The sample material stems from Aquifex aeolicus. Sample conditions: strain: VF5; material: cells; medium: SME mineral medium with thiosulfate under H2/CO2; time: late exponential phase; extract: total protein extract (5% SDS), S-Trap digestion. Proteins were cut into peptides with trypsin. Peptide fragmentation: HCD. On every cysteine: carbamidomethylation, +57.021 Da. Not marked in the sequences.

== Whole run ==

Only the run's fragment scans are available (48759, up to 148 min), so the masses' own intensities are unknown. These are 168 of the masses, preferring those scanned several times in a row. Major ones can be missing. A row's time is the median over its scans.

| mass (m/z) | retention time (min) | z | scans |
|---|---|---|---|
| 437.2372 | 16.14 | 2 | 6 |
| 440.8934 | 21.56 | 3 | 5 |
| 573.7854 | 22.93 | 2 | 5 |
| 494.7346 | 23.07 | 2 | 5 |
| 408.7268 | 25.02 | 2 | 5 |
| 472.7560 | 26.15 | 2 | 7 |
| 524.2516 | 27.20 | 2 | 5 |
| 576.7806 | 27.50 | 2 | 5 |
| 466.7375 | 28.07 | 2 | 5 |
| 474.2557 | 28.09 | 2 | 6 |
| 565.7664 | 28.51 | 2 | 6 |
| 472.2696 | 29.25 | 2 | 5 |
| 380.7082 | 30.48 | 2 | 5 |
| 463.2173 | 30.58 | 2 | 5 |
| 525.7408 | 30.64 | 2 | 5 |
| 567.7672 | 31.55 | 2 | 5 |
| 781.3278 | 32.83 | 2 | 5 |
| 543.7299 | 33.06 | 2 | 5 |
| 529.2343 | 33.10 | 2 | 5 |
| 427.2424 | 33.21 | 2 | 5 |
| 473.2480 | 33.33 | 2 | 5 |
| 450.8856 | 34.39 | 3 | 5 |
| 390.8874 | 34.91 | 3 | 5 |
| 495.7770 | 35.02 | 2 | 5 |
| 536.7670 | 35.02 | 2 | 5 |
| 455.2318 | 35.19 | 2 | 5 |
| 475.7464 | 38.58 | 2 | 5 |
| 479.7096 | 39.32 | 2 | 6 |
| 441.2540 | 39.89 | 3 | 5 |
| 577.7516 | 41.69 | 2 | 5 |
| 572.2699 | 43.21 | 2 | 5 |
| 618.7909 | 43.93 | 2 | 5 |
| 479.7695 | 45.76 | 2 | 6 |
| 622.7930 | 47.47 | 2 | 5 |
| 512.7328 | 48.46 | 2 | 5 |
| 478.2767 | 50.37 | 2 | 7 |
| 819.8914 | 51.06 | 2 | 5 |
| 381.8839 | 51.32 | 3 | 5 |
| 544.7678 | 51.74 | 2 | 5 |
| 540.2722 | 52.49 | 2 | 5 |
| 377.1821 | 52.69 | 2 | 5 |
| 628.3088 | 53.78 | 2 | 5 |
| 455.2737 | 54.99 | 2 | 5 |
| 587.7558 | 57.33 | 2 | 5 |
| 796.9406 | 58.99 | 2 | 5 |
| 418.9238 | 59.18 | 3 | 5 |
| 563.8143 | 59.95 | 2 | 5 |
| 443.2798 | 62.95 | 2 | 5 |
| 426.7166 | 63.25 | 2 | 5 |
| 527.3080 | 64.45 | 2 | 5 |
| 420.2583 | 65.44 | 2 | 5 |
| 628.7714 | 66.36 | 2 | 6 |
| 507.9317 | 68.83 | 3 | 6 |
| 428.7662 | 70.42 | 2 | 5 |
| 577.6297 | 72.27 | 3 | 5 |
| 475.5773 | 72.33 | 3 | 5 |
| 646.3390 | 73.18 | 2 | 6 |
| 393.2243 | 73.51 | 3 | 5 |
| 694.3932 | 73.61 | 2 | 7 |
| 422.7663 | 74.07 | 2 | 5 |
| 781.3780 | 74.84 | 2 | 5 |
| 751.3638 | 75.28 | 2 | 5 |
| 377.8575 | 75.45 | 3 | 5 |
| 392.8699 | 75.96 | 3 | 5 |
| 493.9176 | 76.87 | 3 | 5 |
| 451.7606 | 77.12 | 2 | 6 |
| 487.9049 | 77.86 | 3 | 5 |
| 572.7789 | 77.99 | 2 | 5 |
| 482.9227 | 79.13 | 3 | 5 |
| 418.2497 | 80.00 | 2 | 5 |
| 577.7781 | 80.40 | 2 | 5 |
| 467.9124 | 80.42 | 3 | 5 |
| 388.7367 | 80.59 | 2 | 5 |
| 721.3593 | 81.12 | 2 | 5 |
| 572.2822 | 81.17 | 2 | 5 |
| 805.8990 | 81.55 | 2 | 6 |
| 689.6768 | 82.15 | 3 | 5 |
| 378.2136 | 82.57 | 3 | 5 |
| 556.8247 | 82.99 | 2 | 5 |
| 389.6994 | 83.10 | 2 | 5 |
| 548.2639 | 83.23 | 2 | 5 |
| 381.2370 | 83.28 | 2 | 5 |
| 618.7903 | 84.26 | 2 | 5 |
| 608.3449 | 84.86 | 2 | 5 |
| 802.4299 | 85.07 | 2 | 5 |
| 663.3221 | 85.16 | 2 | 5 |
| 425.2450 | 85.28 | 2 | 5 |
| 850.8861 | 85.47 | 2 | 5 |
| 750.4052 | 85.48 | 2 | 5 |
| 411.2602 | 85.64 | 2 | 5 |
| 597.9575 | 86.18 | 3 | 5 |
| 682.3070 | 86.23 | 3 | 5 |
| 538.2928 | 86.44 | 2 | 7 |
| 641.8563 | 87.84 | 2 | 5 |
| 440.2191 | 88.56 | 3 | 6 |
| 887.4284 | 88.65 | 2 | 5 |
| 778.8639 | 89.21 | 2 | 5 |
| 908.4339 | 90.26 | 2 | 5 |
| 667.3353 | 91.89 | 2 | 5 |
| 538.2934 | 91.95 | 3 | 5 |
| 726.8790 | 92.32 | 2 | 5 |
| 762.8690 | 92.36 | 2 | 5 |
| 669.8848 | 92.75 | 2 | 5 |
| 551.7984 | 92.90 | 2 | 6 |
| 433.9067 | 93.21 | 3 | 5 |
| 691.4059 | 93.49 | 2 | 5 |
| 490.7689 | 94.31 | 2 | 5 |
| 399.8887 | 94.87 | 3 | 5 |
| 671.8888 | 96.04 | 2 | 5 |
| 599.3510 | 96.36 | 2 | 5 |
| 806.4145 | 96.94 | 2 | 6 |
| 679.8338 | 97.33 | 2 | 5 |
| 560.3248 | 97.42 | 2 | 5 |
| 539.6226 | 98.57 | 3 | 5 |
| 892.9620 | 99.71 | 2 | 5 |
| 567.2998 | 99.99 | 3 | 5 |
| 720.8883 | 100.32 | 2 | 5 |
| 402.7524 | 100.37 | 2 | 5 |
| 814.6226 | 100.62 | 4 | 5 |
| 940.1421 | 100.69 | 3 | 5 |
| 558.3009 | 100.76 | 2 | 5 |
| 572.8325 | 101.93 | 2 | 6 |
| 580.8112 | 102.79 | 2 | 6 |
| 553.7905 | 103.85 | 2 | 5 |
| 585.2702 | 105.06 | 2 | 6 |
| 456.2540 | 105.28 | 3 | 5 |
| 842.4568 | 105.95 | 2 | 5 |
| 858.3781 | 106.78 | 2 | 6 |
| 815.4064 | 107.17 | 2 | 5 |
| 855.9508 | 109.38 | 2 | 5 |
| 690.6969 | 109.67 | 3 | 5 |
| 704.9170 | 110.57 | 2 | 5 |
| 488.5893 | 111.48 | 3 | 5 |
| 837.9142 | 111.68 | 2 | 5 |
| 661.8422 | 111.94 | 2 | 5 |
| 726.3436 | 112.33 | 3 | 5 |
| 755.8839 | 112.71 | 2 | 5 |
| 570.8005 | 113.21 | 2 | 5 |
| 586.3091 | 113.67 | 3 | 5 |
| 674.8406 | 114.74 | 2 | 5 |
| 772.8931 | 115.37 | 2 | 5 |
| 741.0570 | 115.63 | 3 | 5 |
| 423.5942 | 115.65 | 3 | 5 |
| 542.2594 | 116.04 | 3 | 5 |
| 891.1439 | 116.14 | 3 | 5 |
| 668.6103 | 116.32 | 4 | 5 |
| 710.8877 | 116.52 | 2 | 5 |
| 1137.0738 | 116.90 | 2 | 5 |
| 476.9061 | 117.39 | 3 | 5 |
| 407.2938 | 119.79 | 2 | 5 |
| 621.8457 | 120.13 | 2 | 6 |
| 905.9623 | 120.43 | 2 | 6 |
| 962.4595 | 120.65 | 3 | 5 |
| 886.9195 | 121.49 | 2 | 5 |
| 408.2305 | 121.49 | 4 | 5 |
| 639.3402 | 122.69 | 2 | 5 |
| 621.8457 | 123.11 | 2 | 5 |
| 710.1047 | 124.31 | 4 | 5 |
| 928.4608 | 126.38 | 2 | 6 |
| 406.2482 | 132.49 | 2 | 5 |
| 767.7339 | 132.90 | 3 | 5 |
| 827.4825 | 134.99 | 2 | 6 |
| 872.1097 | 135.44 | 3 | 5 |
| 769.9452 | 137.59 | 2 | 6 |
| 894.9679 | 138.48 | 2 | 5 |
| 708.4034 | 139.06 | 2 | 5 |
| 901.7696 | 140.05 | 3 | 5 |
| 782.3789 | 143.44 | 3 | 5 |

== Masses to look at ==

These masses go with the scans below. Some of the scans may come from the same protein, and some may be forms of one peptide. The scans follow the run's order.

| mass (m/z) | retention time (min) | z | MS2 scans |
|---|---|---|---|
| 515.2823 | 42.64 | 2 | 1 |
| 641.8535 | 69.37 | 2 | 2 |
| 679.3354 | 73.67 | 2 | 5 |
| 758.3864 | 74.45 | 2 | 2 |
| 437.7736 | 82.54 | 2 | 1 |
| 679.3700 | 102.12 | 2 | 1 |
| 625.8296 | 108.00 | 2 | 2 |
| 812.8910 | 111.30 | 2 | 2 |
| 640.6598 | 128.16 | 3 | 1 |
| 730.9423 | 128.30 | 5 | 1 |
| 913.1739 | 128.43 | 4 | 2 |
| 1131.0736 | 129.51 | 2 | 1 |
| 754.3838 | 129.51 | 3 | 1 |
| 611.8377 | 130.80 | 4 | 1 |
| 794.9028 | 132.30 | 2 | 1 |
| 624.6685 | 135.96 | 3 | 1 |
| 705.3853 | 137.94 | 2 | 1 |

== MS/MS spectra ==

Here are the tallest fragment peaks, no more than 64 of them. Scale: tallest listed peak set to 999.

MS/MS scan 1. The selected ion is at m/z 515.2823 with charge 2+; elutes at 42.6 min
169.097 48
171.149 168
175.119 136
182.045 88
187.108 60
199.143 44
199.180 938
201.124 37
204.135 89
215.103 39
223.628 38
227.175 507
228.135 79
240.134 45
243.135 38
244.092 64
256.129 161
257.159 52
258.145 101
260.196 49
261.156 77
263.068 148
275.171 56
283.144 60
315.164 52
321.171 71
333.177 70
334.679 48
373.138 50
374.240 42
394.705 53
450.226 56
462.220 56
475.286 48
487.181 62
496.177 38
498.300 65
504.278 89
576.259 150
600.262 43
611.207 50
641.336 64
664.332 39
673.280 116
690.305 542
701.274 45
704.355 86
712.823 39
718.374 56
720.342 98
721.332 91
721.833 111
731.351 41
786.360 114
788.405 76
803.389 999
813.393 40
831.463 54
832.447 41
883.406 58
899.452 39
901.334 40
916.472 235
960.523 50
What it could be:
1) LLINNEEGK (secure)
Protein: Cation efflux system (CzcB-like) (czcB2, O67350)
Assigned peaks: y2-NH3 187.11, a2 199.18, y2 204.14, b2 227.18, IN internal 228.14, NE internal 244.09, y3-H2O 315.16, y3 333.18, NEE internal 373.14, y8-NH3++ 450.23, y4 462.22, NNEE internal 487.18, y5 576.26, y6-NH3 673.28, y6 690.31, y7-NH3 786.36, y7 803.39, y8-NH3 899.45, y8 916.47

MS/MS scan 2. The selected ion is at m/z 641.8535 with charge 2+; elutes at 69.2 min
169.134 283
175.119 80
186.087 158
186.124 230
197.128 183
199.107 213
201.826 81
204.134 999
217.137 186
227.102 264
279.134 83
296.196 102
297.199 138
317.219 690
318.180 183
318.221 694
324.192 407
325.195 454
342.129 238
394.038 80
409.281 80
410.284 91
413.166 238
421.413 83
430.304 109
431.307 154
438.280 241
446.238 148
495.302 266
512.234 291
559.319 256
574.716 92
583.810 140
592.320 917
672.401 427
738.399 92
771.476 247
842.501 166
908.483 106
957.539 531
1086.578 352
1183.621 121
What it could be:
1) VPEDAVILQGNK (secure)
Protein: Cation efflux system (CzcB-like) (czcB2, O67350)
Assigned peaks: a2 169.13, b2 197.13, y3 318.18, PED internal 342.13, PEDA internal 413.17, y4 446.24, b5 512.23, y5 559.32, y11-NH3++ 583.81, y11++ 592.32, y6 672.40, y7 771.48, y8 842.50, y9 957.54, y10 1086.58, y11 1183.62

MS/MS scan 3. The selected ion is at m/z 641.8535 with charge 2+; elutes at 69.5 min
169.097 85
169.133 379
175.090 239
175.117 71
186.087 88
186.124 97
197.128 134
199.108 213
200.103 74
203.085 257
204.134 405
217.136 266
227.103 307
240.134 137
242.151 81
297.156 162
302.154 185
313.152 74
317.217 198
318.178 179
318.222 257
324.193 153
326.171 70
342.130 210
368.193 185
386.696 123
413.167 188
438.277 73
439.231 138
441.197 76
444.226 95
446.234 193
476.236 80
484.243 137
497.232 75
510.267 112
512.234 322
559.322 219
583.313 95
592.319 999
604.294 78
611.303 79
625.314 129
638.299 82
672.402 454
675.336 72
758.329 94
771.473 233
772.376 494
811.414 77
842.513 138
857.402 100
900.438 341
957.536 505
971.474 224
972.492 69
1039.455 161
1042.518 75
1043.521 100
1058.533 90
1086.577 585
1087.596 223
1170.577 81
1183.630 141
Same precursor as scan 2 and at about the same time. Shared peaks include scan 2's y5, y6, y7, y8, y9, y10, y11 and y11++.
What it could be:
1) VPEDAVILQGNK (secure)
Protein: Cation efflux system (CzcB-like) (czcB2, O67350)
Assigned peaks: a2 169.13, b2 197.13, y3 318.18, b3 326.17, PED internal 342.13, PEDA internal 413.17, b4 441.20, y4 446.23, a5 484.24, b5 512.23, y5 559.32, y11-H2O++ 583.31, y11++ 592.32, b6 611.30, y6 672.40, y7 771.47, y8 842.51, y9 957.54, y10 1086.58, y11 1183.63

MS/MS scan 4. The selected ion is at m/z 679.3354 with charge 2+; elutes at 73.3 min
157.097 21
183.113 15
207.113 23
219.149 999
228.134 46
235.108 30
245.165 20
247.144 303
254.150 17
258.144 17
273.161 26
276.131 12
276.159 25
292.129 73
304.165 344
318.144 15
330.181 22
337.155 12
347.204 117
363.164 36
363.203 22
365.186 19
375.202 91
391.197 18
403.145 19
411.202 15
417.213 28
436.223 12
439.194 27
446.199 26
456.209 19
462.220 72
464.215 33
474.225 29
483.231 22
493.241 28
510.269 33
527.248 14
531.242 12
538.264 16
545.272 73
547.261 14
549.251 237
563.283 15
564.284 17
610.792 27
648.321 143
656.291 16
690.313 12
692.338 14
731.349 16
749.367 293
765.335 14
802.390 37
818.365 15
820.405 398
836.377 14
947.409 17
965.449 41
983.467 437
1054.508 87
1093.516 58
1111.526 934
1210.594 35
What it could be:
1) FVGAYATVSDAEK (secure)
Protein: Uncharacterized protein aq_1259 (aq_1259, O67300)
Assigned peaks: VG internal 157.10, AY-CO internal 207.11, a2 219.15, VGA internal 228.13, AY internal 235.11, b2 247.14, y2-H2O 258.14, GAY internal 292.13, b3 304.17, GAYA internal 363.16, b4 375.20, VGAY internal 391.20, SDAE internal 403.15, y4 462.22, y9-H2O++ 483.23, a5 510.27, y5-H2O 531.24, b5 538.26, y11-H2O++ 547.26, y5 549.25, y6 648.32, b7-H2O 692.34, y7-H2O 731.35, y7 749.37, y8-H2O 802.39, y8 820.41, y9-H2O 965.45, y9 983.47, y10 1054.51, y11-H2O 1093.52, y11 1111.53, y12 1210.59

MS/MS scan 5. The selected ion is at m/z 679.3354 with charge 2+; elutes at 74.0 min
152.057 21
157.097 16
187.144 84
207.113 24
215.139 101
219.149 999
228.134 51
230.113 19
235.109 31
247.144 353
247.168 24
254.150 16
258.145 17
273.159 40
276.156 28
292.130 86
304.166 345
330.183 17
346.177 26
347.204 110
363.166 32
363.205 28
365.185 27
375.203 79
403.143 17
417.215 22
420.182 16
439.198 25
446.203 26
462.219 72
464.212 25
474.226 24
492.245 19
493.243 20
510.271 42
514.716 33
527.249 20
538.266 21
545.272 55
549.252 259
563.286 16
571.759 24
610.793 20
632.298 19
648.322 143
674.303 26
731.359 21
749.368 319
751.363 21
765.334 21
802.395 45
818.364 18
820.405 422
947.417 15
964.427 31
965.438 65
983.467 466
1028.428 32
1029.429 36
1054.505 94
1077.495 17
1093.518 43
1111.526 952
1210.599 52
The same precursor as scan 4. The peaks in common include scan 4's y5, y6, y7, y8, y9, y10, y11 and y12.
What it could be:
1) FVGAYATVSDAEK (secure)
Protein: Uncharacterized protein aq_1259 (aq_1259, O67300)
Assigned peaks: VG internal 157.10, AY-CO internal 207.11, a2 219.15, VGA internal 228.13, AY internal 235.11, b2 247.14, y2-H2O 258.15, y2 276.16, GAY internal 292.13, b3 304.17, GAYA internal 363.17, b4 375.20, SDAE internal 403.14, y4 462.22, a5 510.27, b5 538.27, y5 549.25, y6 648.32, y7-H2O 731.36, y7 749.37, y8-H2O 802.40, y8 820.41, y9 983.47, y10 1054.51, y11-H2O 1093.52, y11 1111.53, y12 1210.60

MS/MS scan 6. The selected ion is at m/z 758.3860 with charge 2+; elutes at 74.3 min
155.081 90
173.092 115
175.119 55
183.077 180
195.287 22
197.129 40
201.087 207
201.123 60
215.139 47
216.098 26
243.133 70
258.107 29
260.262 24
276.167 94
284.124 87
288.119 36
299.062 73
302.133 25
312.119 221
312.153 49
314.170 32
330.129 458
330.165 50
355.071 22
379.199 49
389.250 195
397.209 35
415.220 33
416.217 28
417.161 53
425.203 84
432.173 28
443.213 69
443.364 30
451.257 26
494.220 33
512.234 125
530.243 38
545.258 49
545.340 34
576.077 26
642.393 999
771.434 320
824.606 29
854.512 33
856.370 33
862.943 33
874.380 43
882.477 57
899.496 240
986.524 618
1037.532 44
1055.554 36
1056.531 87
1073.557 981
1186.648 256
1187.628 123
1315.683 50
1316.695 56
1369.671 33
What it could be:
1) EAELSSQEPGVLTR (secure)
Protein: Cation efflux system (CzcB-like) (czcB2, O67350)
Assigned peaks: PG internal 155.08, a2 173.09, y1 175.12, b2-H2O 183.08, LT-H2O internal 197.13, b2 201.09, LS internal 201.12, LT internal 215.14, SQ internal 216.10, EL internal 243.13, QE internal 258.11, y2 276.17, EPG internal 284.12, a3 302.13, b3-H2O 312.12, ELS-H2O internal 312.15, AEL internal 314.17, b3 330.13, ELS internal 330.17, y3 389.25, a4 415.22, b4-H2O 425.20, SSQE internal 432.17, b4 443.21, b5-H2O 512.23, b5 530.24, y5 545.34, y6 642.39, y7 771.43, b8-H2O 856.37, b8 874.38, y8 899.50, y9 986.52, y10-H2O 1055.55, y10-NH3 1056.53, y10 1073.56, y11 1186.65, y12 1315.68, y12 13C 1316.70

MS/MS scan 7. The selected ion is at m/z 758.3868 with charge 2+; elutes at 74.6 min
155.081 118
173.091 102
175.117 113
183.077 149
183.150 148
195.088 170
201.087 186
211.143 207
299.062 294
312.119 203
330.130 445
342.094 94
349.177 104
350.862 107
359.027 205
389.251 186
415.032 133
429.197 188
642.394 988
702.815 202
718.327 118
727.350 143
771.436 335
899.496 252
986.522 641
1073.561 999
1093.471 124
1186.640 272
Same precursor as scan 6 and at about the same time. The peaks in common include scan 6's y1, y3, y6, y7, y8, y9, y10 and y11.
What it could be:
1) EAELSSQEPGVLTR (secure)
Protein: Cation efflux system (CzcB-like) (czcB2, O67350)
Assigned peaks: PG internal 155.08, a2 173.09, y1 175.12, b2-H2O 183.08, b2 201.09, b3-H2O 312.12, b3 330.13, y3 389.25, y6 642.39, y7 771.44, y8 899.50, y9 986.52, y10 1073.56, y11 1186.64

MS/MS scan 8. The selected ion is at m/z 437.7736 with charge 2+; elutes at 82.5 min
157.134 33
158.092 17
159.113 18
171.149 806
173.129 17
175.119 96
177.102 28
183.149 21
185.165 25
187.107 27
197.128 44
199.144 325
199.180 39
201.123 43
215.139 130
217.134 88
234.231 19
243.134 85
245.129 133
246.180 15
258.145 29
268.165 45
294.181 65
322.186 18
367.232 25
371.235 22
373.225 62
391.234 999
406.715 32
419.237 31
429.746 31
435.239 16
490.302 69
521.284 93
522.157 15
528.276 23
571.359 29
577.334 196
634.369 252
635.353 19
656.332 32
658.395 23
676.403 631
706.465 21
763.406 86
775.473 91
What it could be:
1) VVVSVPFK (secure)
Protein: Cation efflux system (CzcB-like) (czcB2, O67350)
Assigned peaks: VS-CO internal 159.11, a2 171.15, VS internal 187.11, VP internal 197.13, b2 199.14, PF-CO internal 217.13, PF internal 245.13, y2 294.18, b4-H2O 367.23, y3-H2O 373.23, y3 391.23, y4 490.30, y5 577.33, y6-H2O 658.40, y6 676.40, y7 775.47

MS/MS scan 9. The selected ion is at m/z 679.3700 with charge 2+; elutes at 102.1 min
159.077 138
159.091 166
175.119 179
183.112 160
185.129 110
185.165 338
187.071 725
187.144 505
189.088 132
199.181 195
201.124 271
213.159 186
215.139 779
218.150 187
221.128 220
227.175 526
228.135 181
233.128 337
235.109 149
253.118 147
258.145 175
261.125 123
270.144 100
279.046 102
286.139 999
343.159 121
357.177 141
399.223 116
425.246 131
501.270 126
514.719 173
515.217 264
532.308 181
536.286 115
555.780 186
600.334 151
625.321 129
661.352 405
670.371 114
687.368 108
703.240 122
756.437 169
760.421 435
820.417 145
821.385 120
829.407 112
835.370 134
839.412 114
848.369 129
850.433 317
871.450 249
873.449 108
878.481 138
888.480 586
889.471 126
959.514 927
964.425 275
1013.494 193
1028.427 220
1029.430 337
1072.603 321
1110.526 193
What it could be:
1) GEVLAQVESNLAK (secure)
Protein: Cation efflux system (CzcB-like) (czcB2, O67350)
Assigned peaks: a2 159.08, b2 187.07, y2-NH3 201.12, y2 218.15, a3 258.15, b3 286.14, QVE internal 357.18, b4 399.22, y5 532.31, y6 661.35, parent-H2O++ 670.37, y7 760.42, y8-NH3 871.45, y8 888.48, y9 959.51, y10 1072.60

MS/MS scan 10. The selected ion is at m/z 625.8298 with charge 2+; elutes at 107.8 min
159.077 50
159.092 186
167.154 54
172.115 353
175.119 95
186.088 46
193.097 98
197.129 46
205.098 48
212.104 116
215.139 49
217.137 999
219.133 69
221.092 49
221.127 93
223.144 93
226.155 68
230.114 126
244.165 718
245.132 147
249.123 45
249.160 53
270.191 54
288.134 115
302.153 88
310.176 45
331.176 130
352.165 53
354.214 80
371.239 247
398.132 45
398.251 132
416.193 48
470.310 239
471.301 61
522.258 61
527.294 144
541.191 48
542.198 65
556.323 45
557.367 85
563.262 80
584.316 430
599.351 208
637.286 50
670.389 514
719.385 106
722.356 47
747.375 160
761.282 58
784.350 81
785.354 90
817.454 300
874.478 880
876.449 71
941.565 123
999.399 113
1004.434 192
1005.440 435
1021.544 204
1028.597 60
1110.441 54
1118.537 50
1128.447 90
What it could be:
1) AGTFGFAEVPVR (secure)
Protein: Cation efflux system (CzcB-like) (czcB2, O67350)
Assigned peaks: y1 175.12, b3-H2O 212.10, b3 230.11, FGF internal 352.17, y3-NH3 354.21, y3 371.24, b5-H2O 416.19, y4 470.31, b6-H2O 563.26, y5 599.35, y6 670.39, y7 817.45, y8 874.48, y9 1021.54
Apparently also in the isolation window: MIGYFDYDPK/2 at m/z 624.78, with y2 244.17, b2 245.13, b3 302.15, y4 522.26, y5 637.29, y6 784.35, y8 1004.43

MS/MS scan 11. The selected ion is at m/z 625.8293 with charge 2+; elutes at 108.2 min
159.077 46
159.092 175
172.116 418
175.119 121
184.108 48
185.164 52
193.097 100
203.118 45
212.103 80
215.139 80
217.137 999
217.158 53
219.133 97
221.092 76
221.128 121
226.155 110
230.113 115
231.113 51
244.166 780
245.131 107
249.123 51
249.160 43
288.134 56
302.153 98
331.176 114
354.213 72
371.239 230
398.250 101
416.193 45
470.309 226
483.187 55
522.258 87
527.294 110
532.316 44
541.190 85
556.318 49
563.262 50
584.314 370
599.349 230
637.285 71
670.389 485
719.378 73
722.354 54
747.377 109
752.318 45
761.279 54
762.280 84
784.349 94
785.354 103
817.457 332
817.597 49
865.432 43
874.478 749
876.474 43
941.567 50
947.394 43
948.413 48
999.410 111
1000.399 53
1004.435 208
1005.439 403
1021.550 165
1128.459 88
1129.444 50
Same precursor as scan 10 and at about the same time. Shared peaks include scan 10's y1, y3, y4, y5, y6, y7, y8 and y9.
What it could be:
1) AGTFGFAEVPVR (secure)
Protein: Cation efflux system (CzcB-like) (czcB2, O67350)
Assigned peaks: y1 175.12, b3-H2O 212.10, b3 230.11, y3-NH3 354.21, y3 371.24, b5-H2O 416.19, y4 470.31, b6-H2O 563.26, y5 599.35, y6 670.39, y7 817.46, y8 874.48, y9 1021.55
Apparently also in the isolation window: MIGYFDYDPK/2 at m/z 624.78, with y2 244.17, b2 245.13, b3 302.15, y4 522.26, y5 637.29, y6 784.35, y8 1004.44

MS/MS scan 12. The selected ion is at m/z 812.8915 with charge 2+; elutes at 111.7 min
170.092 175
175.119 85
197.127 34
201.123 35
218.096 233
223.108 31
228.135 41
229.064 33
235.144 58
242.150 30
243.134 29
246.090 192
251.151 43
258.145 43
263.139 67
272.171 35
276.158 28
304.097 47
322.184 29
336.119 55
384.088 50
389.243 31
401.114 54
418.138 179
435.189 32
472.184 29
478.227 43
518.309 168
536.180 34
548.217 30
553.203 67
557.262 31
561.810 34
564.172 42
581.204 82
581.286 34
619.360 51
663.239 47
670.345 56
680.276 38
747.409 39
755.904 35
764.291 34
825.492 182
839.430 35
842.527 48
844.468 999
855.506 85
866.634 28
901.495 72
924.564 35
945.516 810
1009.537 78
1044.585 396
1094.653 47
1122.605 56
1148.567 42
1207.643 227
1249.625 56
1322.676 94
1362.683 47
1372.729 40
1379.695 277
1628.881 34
What it could be:
1) NMGDYVTPQTPVFR (secure)
Protein: Cation efflux system (CzcB-like) (czcB2, O67350)
Assigned peaks: y1 175.12, PV internal 197.13, VT internal 201.12, a2 218.10, b2-NH3 229.06, YV-CO internal 235.14, b2 246.09, YV internal 263.14, MGD internal 304.10, y2 322.18, GDY internal 336.12, b4-NH3 401.11, b4 418.14, GDYV internal 435.19, y4 518.31, b5-NH3 564.17, b5 581.20, y5 619.36, b6-NH3 663.24, b6 680.28, y6 747.41, b7-NH3 764.29, y7 844.47, y8 945.52, y9 1044.59, y10 1207.64, y11 1322.68, y12-NH3 1362.68, y12 1379.70

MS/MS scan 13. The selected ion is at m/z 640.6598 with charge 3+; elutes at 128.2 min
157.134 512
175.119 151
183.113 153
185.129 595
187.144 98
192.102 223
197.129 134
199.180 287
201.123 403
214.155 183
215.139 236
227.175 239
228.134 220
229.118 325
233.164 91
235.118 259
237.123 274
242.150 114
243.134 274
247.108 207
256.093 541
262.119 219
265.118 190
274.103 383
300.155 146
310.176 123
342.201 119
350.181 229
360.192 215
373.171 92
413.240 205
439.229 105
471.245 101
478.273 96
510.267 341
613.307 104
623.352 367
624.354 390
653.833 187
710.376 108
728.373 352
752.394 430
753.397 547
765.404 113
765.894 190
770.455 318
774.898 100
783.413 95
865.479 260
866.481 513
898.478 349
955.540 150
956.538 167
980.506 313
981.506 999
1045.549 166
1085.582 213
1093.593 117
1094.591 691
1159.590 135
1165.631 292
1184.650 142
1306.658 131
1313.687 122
What it could be:
1) GSEVQIFNFGISYKPHP (secure)
Protein: Uncharacterized protein aq_1259 (aq_1259, O67300)
Assigned peaks: y2-H2O 235.12, b3-H2O 256.09, b3 274.10, y3 350.18, b4 373.17, y4 478.27, y11++ 653.83, y12++ 710.38, y6 728.37, y13-H2O++ 765.40, y13-NH3++ 765.89, y8 898.48, y9 1045.55, y10 1159.59, y11 1306.66

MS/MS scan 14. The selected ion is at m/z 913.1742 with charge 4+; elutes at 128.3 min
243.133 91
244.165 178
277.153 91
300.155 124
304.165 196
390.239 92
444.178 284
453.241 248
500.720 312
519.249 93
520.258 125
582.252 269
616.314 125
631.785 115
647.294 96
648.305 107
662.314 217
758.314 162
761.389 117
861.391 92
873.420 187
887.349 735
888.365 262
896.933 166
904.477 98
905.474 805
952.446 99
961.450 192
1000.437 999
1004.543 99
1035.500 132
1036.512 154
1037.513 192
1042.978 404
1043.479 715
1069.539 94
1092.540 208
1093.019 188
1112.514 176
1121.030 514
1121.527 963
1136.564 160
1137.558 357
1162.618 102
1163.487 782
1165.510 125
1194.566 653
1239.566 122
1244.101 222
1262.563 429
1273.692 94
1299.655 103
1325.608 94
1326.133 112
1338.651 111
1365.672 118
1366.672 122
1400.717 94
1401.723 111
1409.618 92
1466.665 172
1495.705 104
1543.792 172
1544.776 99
What it could be:
1) HFDTEQELYVFGVYENYDTHASVPSGYEKPK (secure)
Protein: Uncharacterized protein aq_1259 (aq_1259, O67300)
Assigned peaks: EL internal 243.13, y2 244.17, LY internal 277.15, VFG internal 304.17, b7++ 444.18, y8++ 453.24, b8++ 500.72, b9++ 582.25, b10++ 631.79, PSGYEK internal 662.31, b6 758.31, b7 887.35, y16++ 896.93, y8 905.47, y17-H2O++ 952.45, y17++ 961.45, b8 1000.44, y9 1004.54, y18++ 1042.98, y18++ 13C 1043.48, y20-NH3++ 1112.51, y20++ 1121.03, y20++ 13C 1121.53, y11 1162.62, b9 1163.49, y21++ 1194.57, y22++ 1244.10, b10 1262.56, y12 1299.66, y23++ 1325.61, y13 1400.72, y13 13C 1401.72, b11 1409.62, b12 1466.67

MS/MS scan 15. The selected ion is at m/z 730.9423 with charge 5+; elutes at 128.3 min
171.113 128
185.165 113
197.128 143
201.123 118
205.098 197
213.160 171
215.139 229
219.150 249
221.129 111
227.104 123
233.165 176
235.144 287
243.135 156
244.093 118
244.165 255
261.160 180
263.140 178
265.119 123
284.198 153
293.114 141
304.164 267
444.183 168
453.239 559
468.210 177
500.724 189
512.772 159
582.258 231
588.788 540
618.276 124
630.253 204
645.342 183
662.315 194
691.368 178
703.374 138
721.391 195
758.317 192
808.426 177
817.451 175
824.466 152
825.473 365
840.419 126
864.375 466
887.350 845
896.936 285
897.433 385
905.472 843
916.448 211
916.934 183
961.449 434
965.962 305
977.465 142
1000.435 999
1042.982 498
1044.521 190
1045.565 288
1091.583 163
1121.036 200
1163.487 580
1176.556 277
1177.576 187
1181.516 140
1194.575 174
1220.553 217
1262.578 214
What it could be:
1) HFDTEQELYVFGVYENYDTHASVPSGYEKPK selected as M+1 (secure)
Protein: Uncharacterized protein aq_1259 (aq_1259, O67300)
Assigned peaks: VP internal 197.13, FG internal 205.10, EL-CO internal 215.14, YV-CO internal 235.14, EL internal 243.14, EN internal 244.09, y2 244.17, YV internal 263.14, YE-CO internal 265.12, YE internal 293.11, VFG internal 304.16, b7++ 444.18, y8++ 453.24, b8++ 500.72, b9++ 582.26, b5 630.25, PSGYEK internal 662.32, y6-H2O 703.37, y6 721.39, b6 758.32, y7 808.43, b7 887.35, y16++ 896.94, y16++ 13C 897.43, y8 905.47, y17++ 961.45, b8 1000.44, y18++ 1042.98, y10 1091.58, y20++ 1121.04, b9 1163.49, y21++ 1194.58, b10 1262.58

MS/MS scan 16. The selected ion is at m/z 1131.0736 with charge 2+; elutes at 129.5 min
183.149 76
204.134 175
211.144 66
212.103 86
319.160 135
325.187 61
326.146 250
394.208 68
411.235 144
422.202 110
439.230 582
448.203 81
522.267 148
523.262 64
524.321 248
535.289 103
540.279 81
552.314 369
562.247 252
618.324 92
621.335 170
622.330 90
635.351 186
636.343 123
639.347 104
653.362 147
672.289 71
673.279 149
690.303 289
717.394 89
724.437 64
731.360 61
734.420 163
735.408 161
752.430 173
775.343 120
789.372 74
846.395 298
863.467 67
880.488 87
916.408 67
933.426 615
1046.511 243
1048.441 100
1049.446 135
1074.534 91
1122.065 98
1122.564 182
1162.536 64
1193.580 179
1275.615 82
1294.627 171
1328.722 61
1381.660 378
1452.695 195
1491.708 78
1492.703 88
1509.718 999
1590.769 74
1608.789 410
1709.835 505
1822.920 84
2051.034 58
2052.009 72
What it could be:
1) LPNNLTVGASTFISGVQNEDGK (secure)
Protein: Uncharacterized protein aq_1259 (aq_1259, O67300)
Assigned peaks: a2 183.15, y2 204.13, b2 211.14, PN internal 212.10, y3 319.16, b3 325.19, PNN internal 326.15, a4 411.24, b4-NH3 422.20, b4 439.23, y4 448.20, a5 524.32, b5-NH3 535.29, PNNLT internal 540.28, b5 552.31, y5 562.25, b6-H2O 635.35, PNNLTV internal 639.35, b6 653.36, y6-H2O 672.29, y6-NH3 673.28, y6 690.30, a7 724.44, b7-H2O 734.42, b7-NH3 735.41, b7 752.43, y7 789.37, y8 846.40, b9-NH3 863.47, b9 880.49, y9-NH3 916.41, y9 933.43, y10 1046.51, y21++ 1074.53, parent-H2O++ 1122.07, parent-NH3++ 1122.56, y11 1193.58, y12 1294.63, b13 1328.72, y13 1381.66, y14 1452.70, y15-H2O 1491.71, y15-NH3 1492.70, y15 1509.72, y16-H2O 1590.77, y16 1608.79, y17 1709.84, y18 1822.92

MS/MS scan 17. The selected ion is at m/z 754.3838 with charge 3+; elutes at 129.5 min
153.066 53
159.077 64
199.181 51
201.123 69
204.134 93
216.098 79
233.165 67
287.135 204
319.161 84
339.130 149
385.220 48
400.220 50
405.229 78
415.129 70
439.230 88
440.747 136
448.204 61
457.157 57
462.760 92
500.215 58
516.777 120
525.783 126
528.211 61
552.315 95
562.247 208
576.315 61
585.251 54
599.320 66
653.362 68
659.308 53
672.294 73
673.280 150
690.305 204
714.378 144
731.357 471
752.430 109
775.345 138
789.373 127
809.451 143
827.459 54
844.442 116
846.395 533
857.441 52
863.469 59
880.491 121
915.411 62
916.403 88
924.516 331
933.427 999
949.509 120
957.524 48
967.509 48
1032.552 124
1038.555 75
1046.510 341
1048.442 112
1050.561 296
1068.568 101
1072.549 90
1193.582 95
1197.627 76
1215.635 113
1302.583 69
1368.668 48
The same neutral mass as scan 16, in a different charge state and at about the same time. Shared peaks include that scan's y4, y5, y6, y7, y8, y9, y10 and y11.
What it could be:
1) LPNNLTVGASTFISGVQNEDGK (secure)
Protein: Uncharacterized protein aq_1259 (aq_1259, O67300)
Assigned peaks: TV internal 201.12, y2 204.13, GAS internal 216.10, y3 319.16, b4 439.23, y4 448.20, b5 552.32, y5 562.25, b6 653.36, y6-H2O 672.29, y6-NH3 673.28, y6 690.31, b7 752.43, y7 789.37, b8 809.45, y8 846.40, b9-NH3 863.47, b9 880.49, y9-H2O 915.41, y9-NH3 916.40, y9 933.43, b10-H2O 949.51, y10 1046.51, b11-H2O 1050.56, b11 1068.57, y11 1193.58, b12-H2O 1197.63, b12 1215.64
Apparently also in the isolation window: TGQLSQYLDNTNPLSELTHK/3 at m/z 753.71, with b2 159.08, b3 287.14, y3 385.22, b4 400.22, y6 714.38, y7 827.46, y8 924.52, y9 1038.56, y12 1368.67

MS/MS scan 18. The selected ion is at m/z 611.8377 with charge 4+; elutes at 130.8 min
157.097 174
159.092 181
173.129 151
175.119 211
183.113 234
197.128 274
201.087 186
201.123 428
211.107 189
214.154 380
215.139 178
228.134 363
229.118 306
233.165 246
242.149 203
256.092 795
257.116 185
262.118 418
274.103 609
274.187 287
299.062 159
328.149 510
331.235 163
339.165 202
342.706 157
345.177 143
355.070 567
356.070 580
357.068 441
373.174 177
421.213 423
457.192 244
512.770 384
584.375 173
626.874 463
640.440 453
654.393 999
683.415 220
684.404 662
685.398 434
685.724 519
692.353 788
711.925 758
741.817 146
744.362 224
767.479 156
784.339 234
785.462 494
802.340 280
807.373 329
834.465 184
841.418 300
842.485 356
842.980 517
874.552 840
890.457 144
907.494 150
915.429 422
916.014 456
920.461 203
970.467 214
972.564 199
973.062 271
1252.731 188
Against scan 13, this peptide measures about 524.36 Da heavier. The peaks in common include that scan's b3 and b4. Moved by the same mass, divided by the ion's charge: that scan's y3 to 874.55 (y8 here), y6 to 1252.73 (y11 here), y11++ to 916.01 (y16++ here), y12++ to 972.56 (y17++ here).
What it could be:
1) GSEVQIFNFGISYKPHPLVALK (secure)
Protein: Uncharacterized protein aq_1259 (aq_1259, O67300)
Assigned peaks: b3-H2O 256.09, b3 274.10, y3 331.24, a4 345.18, b4 373.17, y11++ 626.87, y6 640.44, y12++ 683.42, y13++ 711.93, b7-NH3 744.36, y14++ 785.46, y15++ 842.49, y15++ 13C 842.98, y8 874.55, y16-NH3++ 907.49, y16++ 916.01, y17++ 972.56, y17++ 13C 973.06, y11 1252.73

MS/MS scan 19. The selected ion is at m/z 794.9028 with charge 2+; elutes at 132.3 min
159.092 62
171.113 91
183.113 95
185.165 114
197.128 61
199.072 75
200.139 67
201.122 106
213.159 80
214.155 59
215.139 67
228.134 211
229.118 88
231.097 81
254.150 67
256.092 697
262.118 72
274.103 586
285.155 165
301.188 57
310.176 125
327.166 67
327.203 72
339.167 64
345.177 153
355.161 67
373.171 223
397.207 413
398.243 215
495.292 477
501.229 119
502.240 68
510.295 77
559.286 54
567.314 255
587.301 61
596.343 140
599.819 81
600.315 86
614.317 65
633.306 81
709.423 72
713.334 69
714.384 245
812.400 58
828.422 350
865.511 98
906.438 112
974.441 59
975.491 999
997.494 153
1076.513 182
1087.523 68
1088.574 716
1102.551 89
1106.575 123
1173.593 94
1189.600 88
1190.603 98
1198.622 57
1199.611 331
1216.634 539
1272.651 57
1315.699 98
Against scan 13, this peptide measures about 331.17 Da lighter. Shared peaks include that scan's b3 and b4. Moved by the same mass: scan 13's y6 to 397.21 (y3 here), y8 to 567.31 (y5 here), y9 to 714.38 (y6 here), y10 to 828.42 (y7 here), y11 to 975.49 (y8 here).
What it could be:
1) GSEVQIFNFGISYK (secure)
Protein: Uncharacterized protein aq_1259 (aq_1259, O67300)
Assigned peaks: GI internal 171.11, IS-H2O internal 183.11, VQ-CO internal 200.14, IS internal 201.12, VQ internal 228.13, EV internal 229.12, b3-H2O 256.09, FN internal 262.12, b3 274.10, y2 310.18, a4 345.18, b4-H2O 355.16, b4 373.17, y3 397.21, b5 501.23, y4 510.30, y5 567.31, y10-H2O++ 599.82, b6 614.32, y6 714.38, y7 828.42, y8 975.49, y9 1088.57, y10-H2O 1198.62, y10-NH3 1199.61, y10 1216.63, y11 1315.70

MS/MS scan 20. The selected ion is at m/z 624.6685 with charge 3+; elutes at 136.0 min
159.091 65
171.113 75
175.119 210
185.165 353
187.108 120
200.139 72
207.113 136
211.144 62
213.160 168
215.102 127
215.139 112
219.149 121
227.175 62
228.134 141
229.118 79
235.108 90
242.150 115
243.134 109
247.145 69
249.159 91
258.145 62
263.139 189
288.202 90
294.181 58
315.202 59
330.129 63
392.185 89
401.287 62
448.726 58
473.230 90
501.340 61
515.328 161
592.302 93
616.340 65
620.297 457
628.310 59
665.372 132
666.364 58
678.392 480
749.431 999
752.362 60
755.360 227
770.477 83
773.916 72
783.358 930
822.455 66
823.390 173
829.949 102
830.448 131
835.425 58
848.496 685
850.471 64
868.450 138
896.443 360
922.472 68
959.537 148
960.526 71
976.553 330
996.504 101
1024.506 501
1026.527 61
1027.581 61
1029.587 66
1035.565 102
What it could be:
1) RMQGFYLQVAYNILR (secure)
Protein: Uncharacterized protein aq_1259 (aq_1259, O67300)
Assigned peaks: VA internal 171.11, y1 175.12, QV-CO internal 200.14, AY-CO internal 207.11, IL internal 227.18, QV internal 228.13, AY internal 235.11, LQ internal 242.15, y2 288.20, b6++ 392.19, y3 401.29, b7++ 448.73, b4 473.23, y4 515.33, a5 592.30, b5 620.30, y5 678.39, y6 749.43, a6 755.36, b6 783.36, y7 848.50, a7 868.45, b7 896.44, y8-NH3 959.54, y8 976.55, a8 996.50, b8 1024.51

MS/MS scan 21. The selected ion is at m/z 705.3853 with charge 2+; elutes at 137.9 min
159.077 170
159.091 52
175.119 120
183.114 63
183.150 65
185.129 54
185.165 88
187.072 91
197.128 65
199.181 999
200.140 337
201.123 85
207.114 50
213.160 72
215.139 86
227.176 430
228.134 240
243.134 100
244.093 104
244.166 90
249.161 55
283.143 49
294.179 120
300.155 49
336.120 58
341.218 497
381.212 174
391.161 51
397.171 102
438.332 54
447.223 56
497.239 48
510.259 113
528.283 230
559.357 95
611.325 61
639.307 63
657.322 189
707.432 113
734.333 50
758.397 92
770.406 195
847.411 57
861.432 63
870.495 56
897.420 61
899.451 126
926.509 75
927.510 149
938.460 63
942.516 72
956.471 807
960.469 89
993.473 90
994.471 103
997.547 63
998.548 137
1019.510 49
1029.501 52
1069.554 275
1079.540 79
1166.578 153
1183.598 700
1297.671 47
What it could be:
1) LINLGELEFSFK (secure)
Protein: Cation efflux system (CzcB-like) (czcB2, O67350)
Assigned peaks: GE-CO internal 159.08, GE internal 187.07, a2 199.18, IN-CO internal 200.14, EL-CO internal 215.14, b2 227.18, IN internal 228.13, EL internal 243.13, y2 294.18, LGE internal 300.16, b3 341.22, y3 381.21, y4 528.28, y5-H2O 639.31, y5 657.32, y6 770.41, y7 899.45, y8-H2O 938.46, y8 956.47, y9 1069.55, y10-NH3 1166.58, y10 1183.60

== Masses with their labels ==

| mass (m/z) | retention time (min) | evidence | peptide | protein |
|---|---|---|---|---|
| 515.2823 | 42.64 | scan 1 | LLINNEEGK | czcB2 |
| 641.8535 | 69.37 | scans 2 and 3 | VPEDAVILQGNK | czcB2 |
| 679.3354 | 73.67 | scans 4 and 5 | FVGAYATVSDAEK | aq_1259 |
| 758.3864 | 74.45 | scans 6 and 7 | EAELSSQEPGVLTR | czcB2 |
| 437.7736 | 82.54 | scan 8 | VVVSVPFK | czcB2 |
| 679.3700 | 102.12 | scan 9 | GEVLAQVESNLAK | czcB2 |
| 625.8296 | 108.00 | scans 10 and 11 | AGTFGFAEVPVR | czcB2 |
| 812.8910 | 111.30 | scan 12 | NMGDYVTPQTPVFR | czcB2 |
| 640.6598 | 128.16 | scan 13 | GSEVQIFNFGISYKPHP | aq_1259 |
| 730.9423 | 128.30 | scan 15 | HFDTEQELYVFGVYENYDTHASVPSGYEKPK selected as M+1 | aq_1259 |
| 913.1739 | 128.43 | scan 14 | HFDTEQELYVFGVYENYDTHASVPSGYEKPK | aq_1259 |
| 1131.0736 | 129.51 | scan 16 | LPNNLTVGASTFISGVQNEDGK | aq_1259 |
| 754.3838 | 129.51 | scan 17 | LPNNLTVGASTFISGVQNEDGK | aq_1259 |
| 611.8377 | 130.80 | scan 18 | GSEVQIFNFGISYKPHPLVALK | aq_1259 |
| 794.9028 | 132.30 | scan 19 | GSEVQIFNFGISYK | aq_1259 |
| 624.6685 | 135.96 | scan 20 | RMQGFYLQVAYNILR | aq_1259 |
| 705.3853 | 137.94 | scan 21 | LINLGELEFSFK | czcB2 |

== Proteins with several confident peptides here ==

- Scans 1, 2, 3, 6, 7, 8, 9, 10, 11, 12 and 21: 8 peptides of Cation efflux system (CzcB-like) (czcB2, O67350). These scans cover residues 42-49, 57-70, 82-94, 182-207, 253-261, 264-275 and 282-293 of its 348 residues.
- Scans 4, 5, 13, 14, 15, 16, 17, 18, 19 and 20: 7 peptides of Uncharacterized protein aq_1259 (aq_1259, O67300). These scans cover residues 267-288, 311-323 and 344-411 of its 436 residues.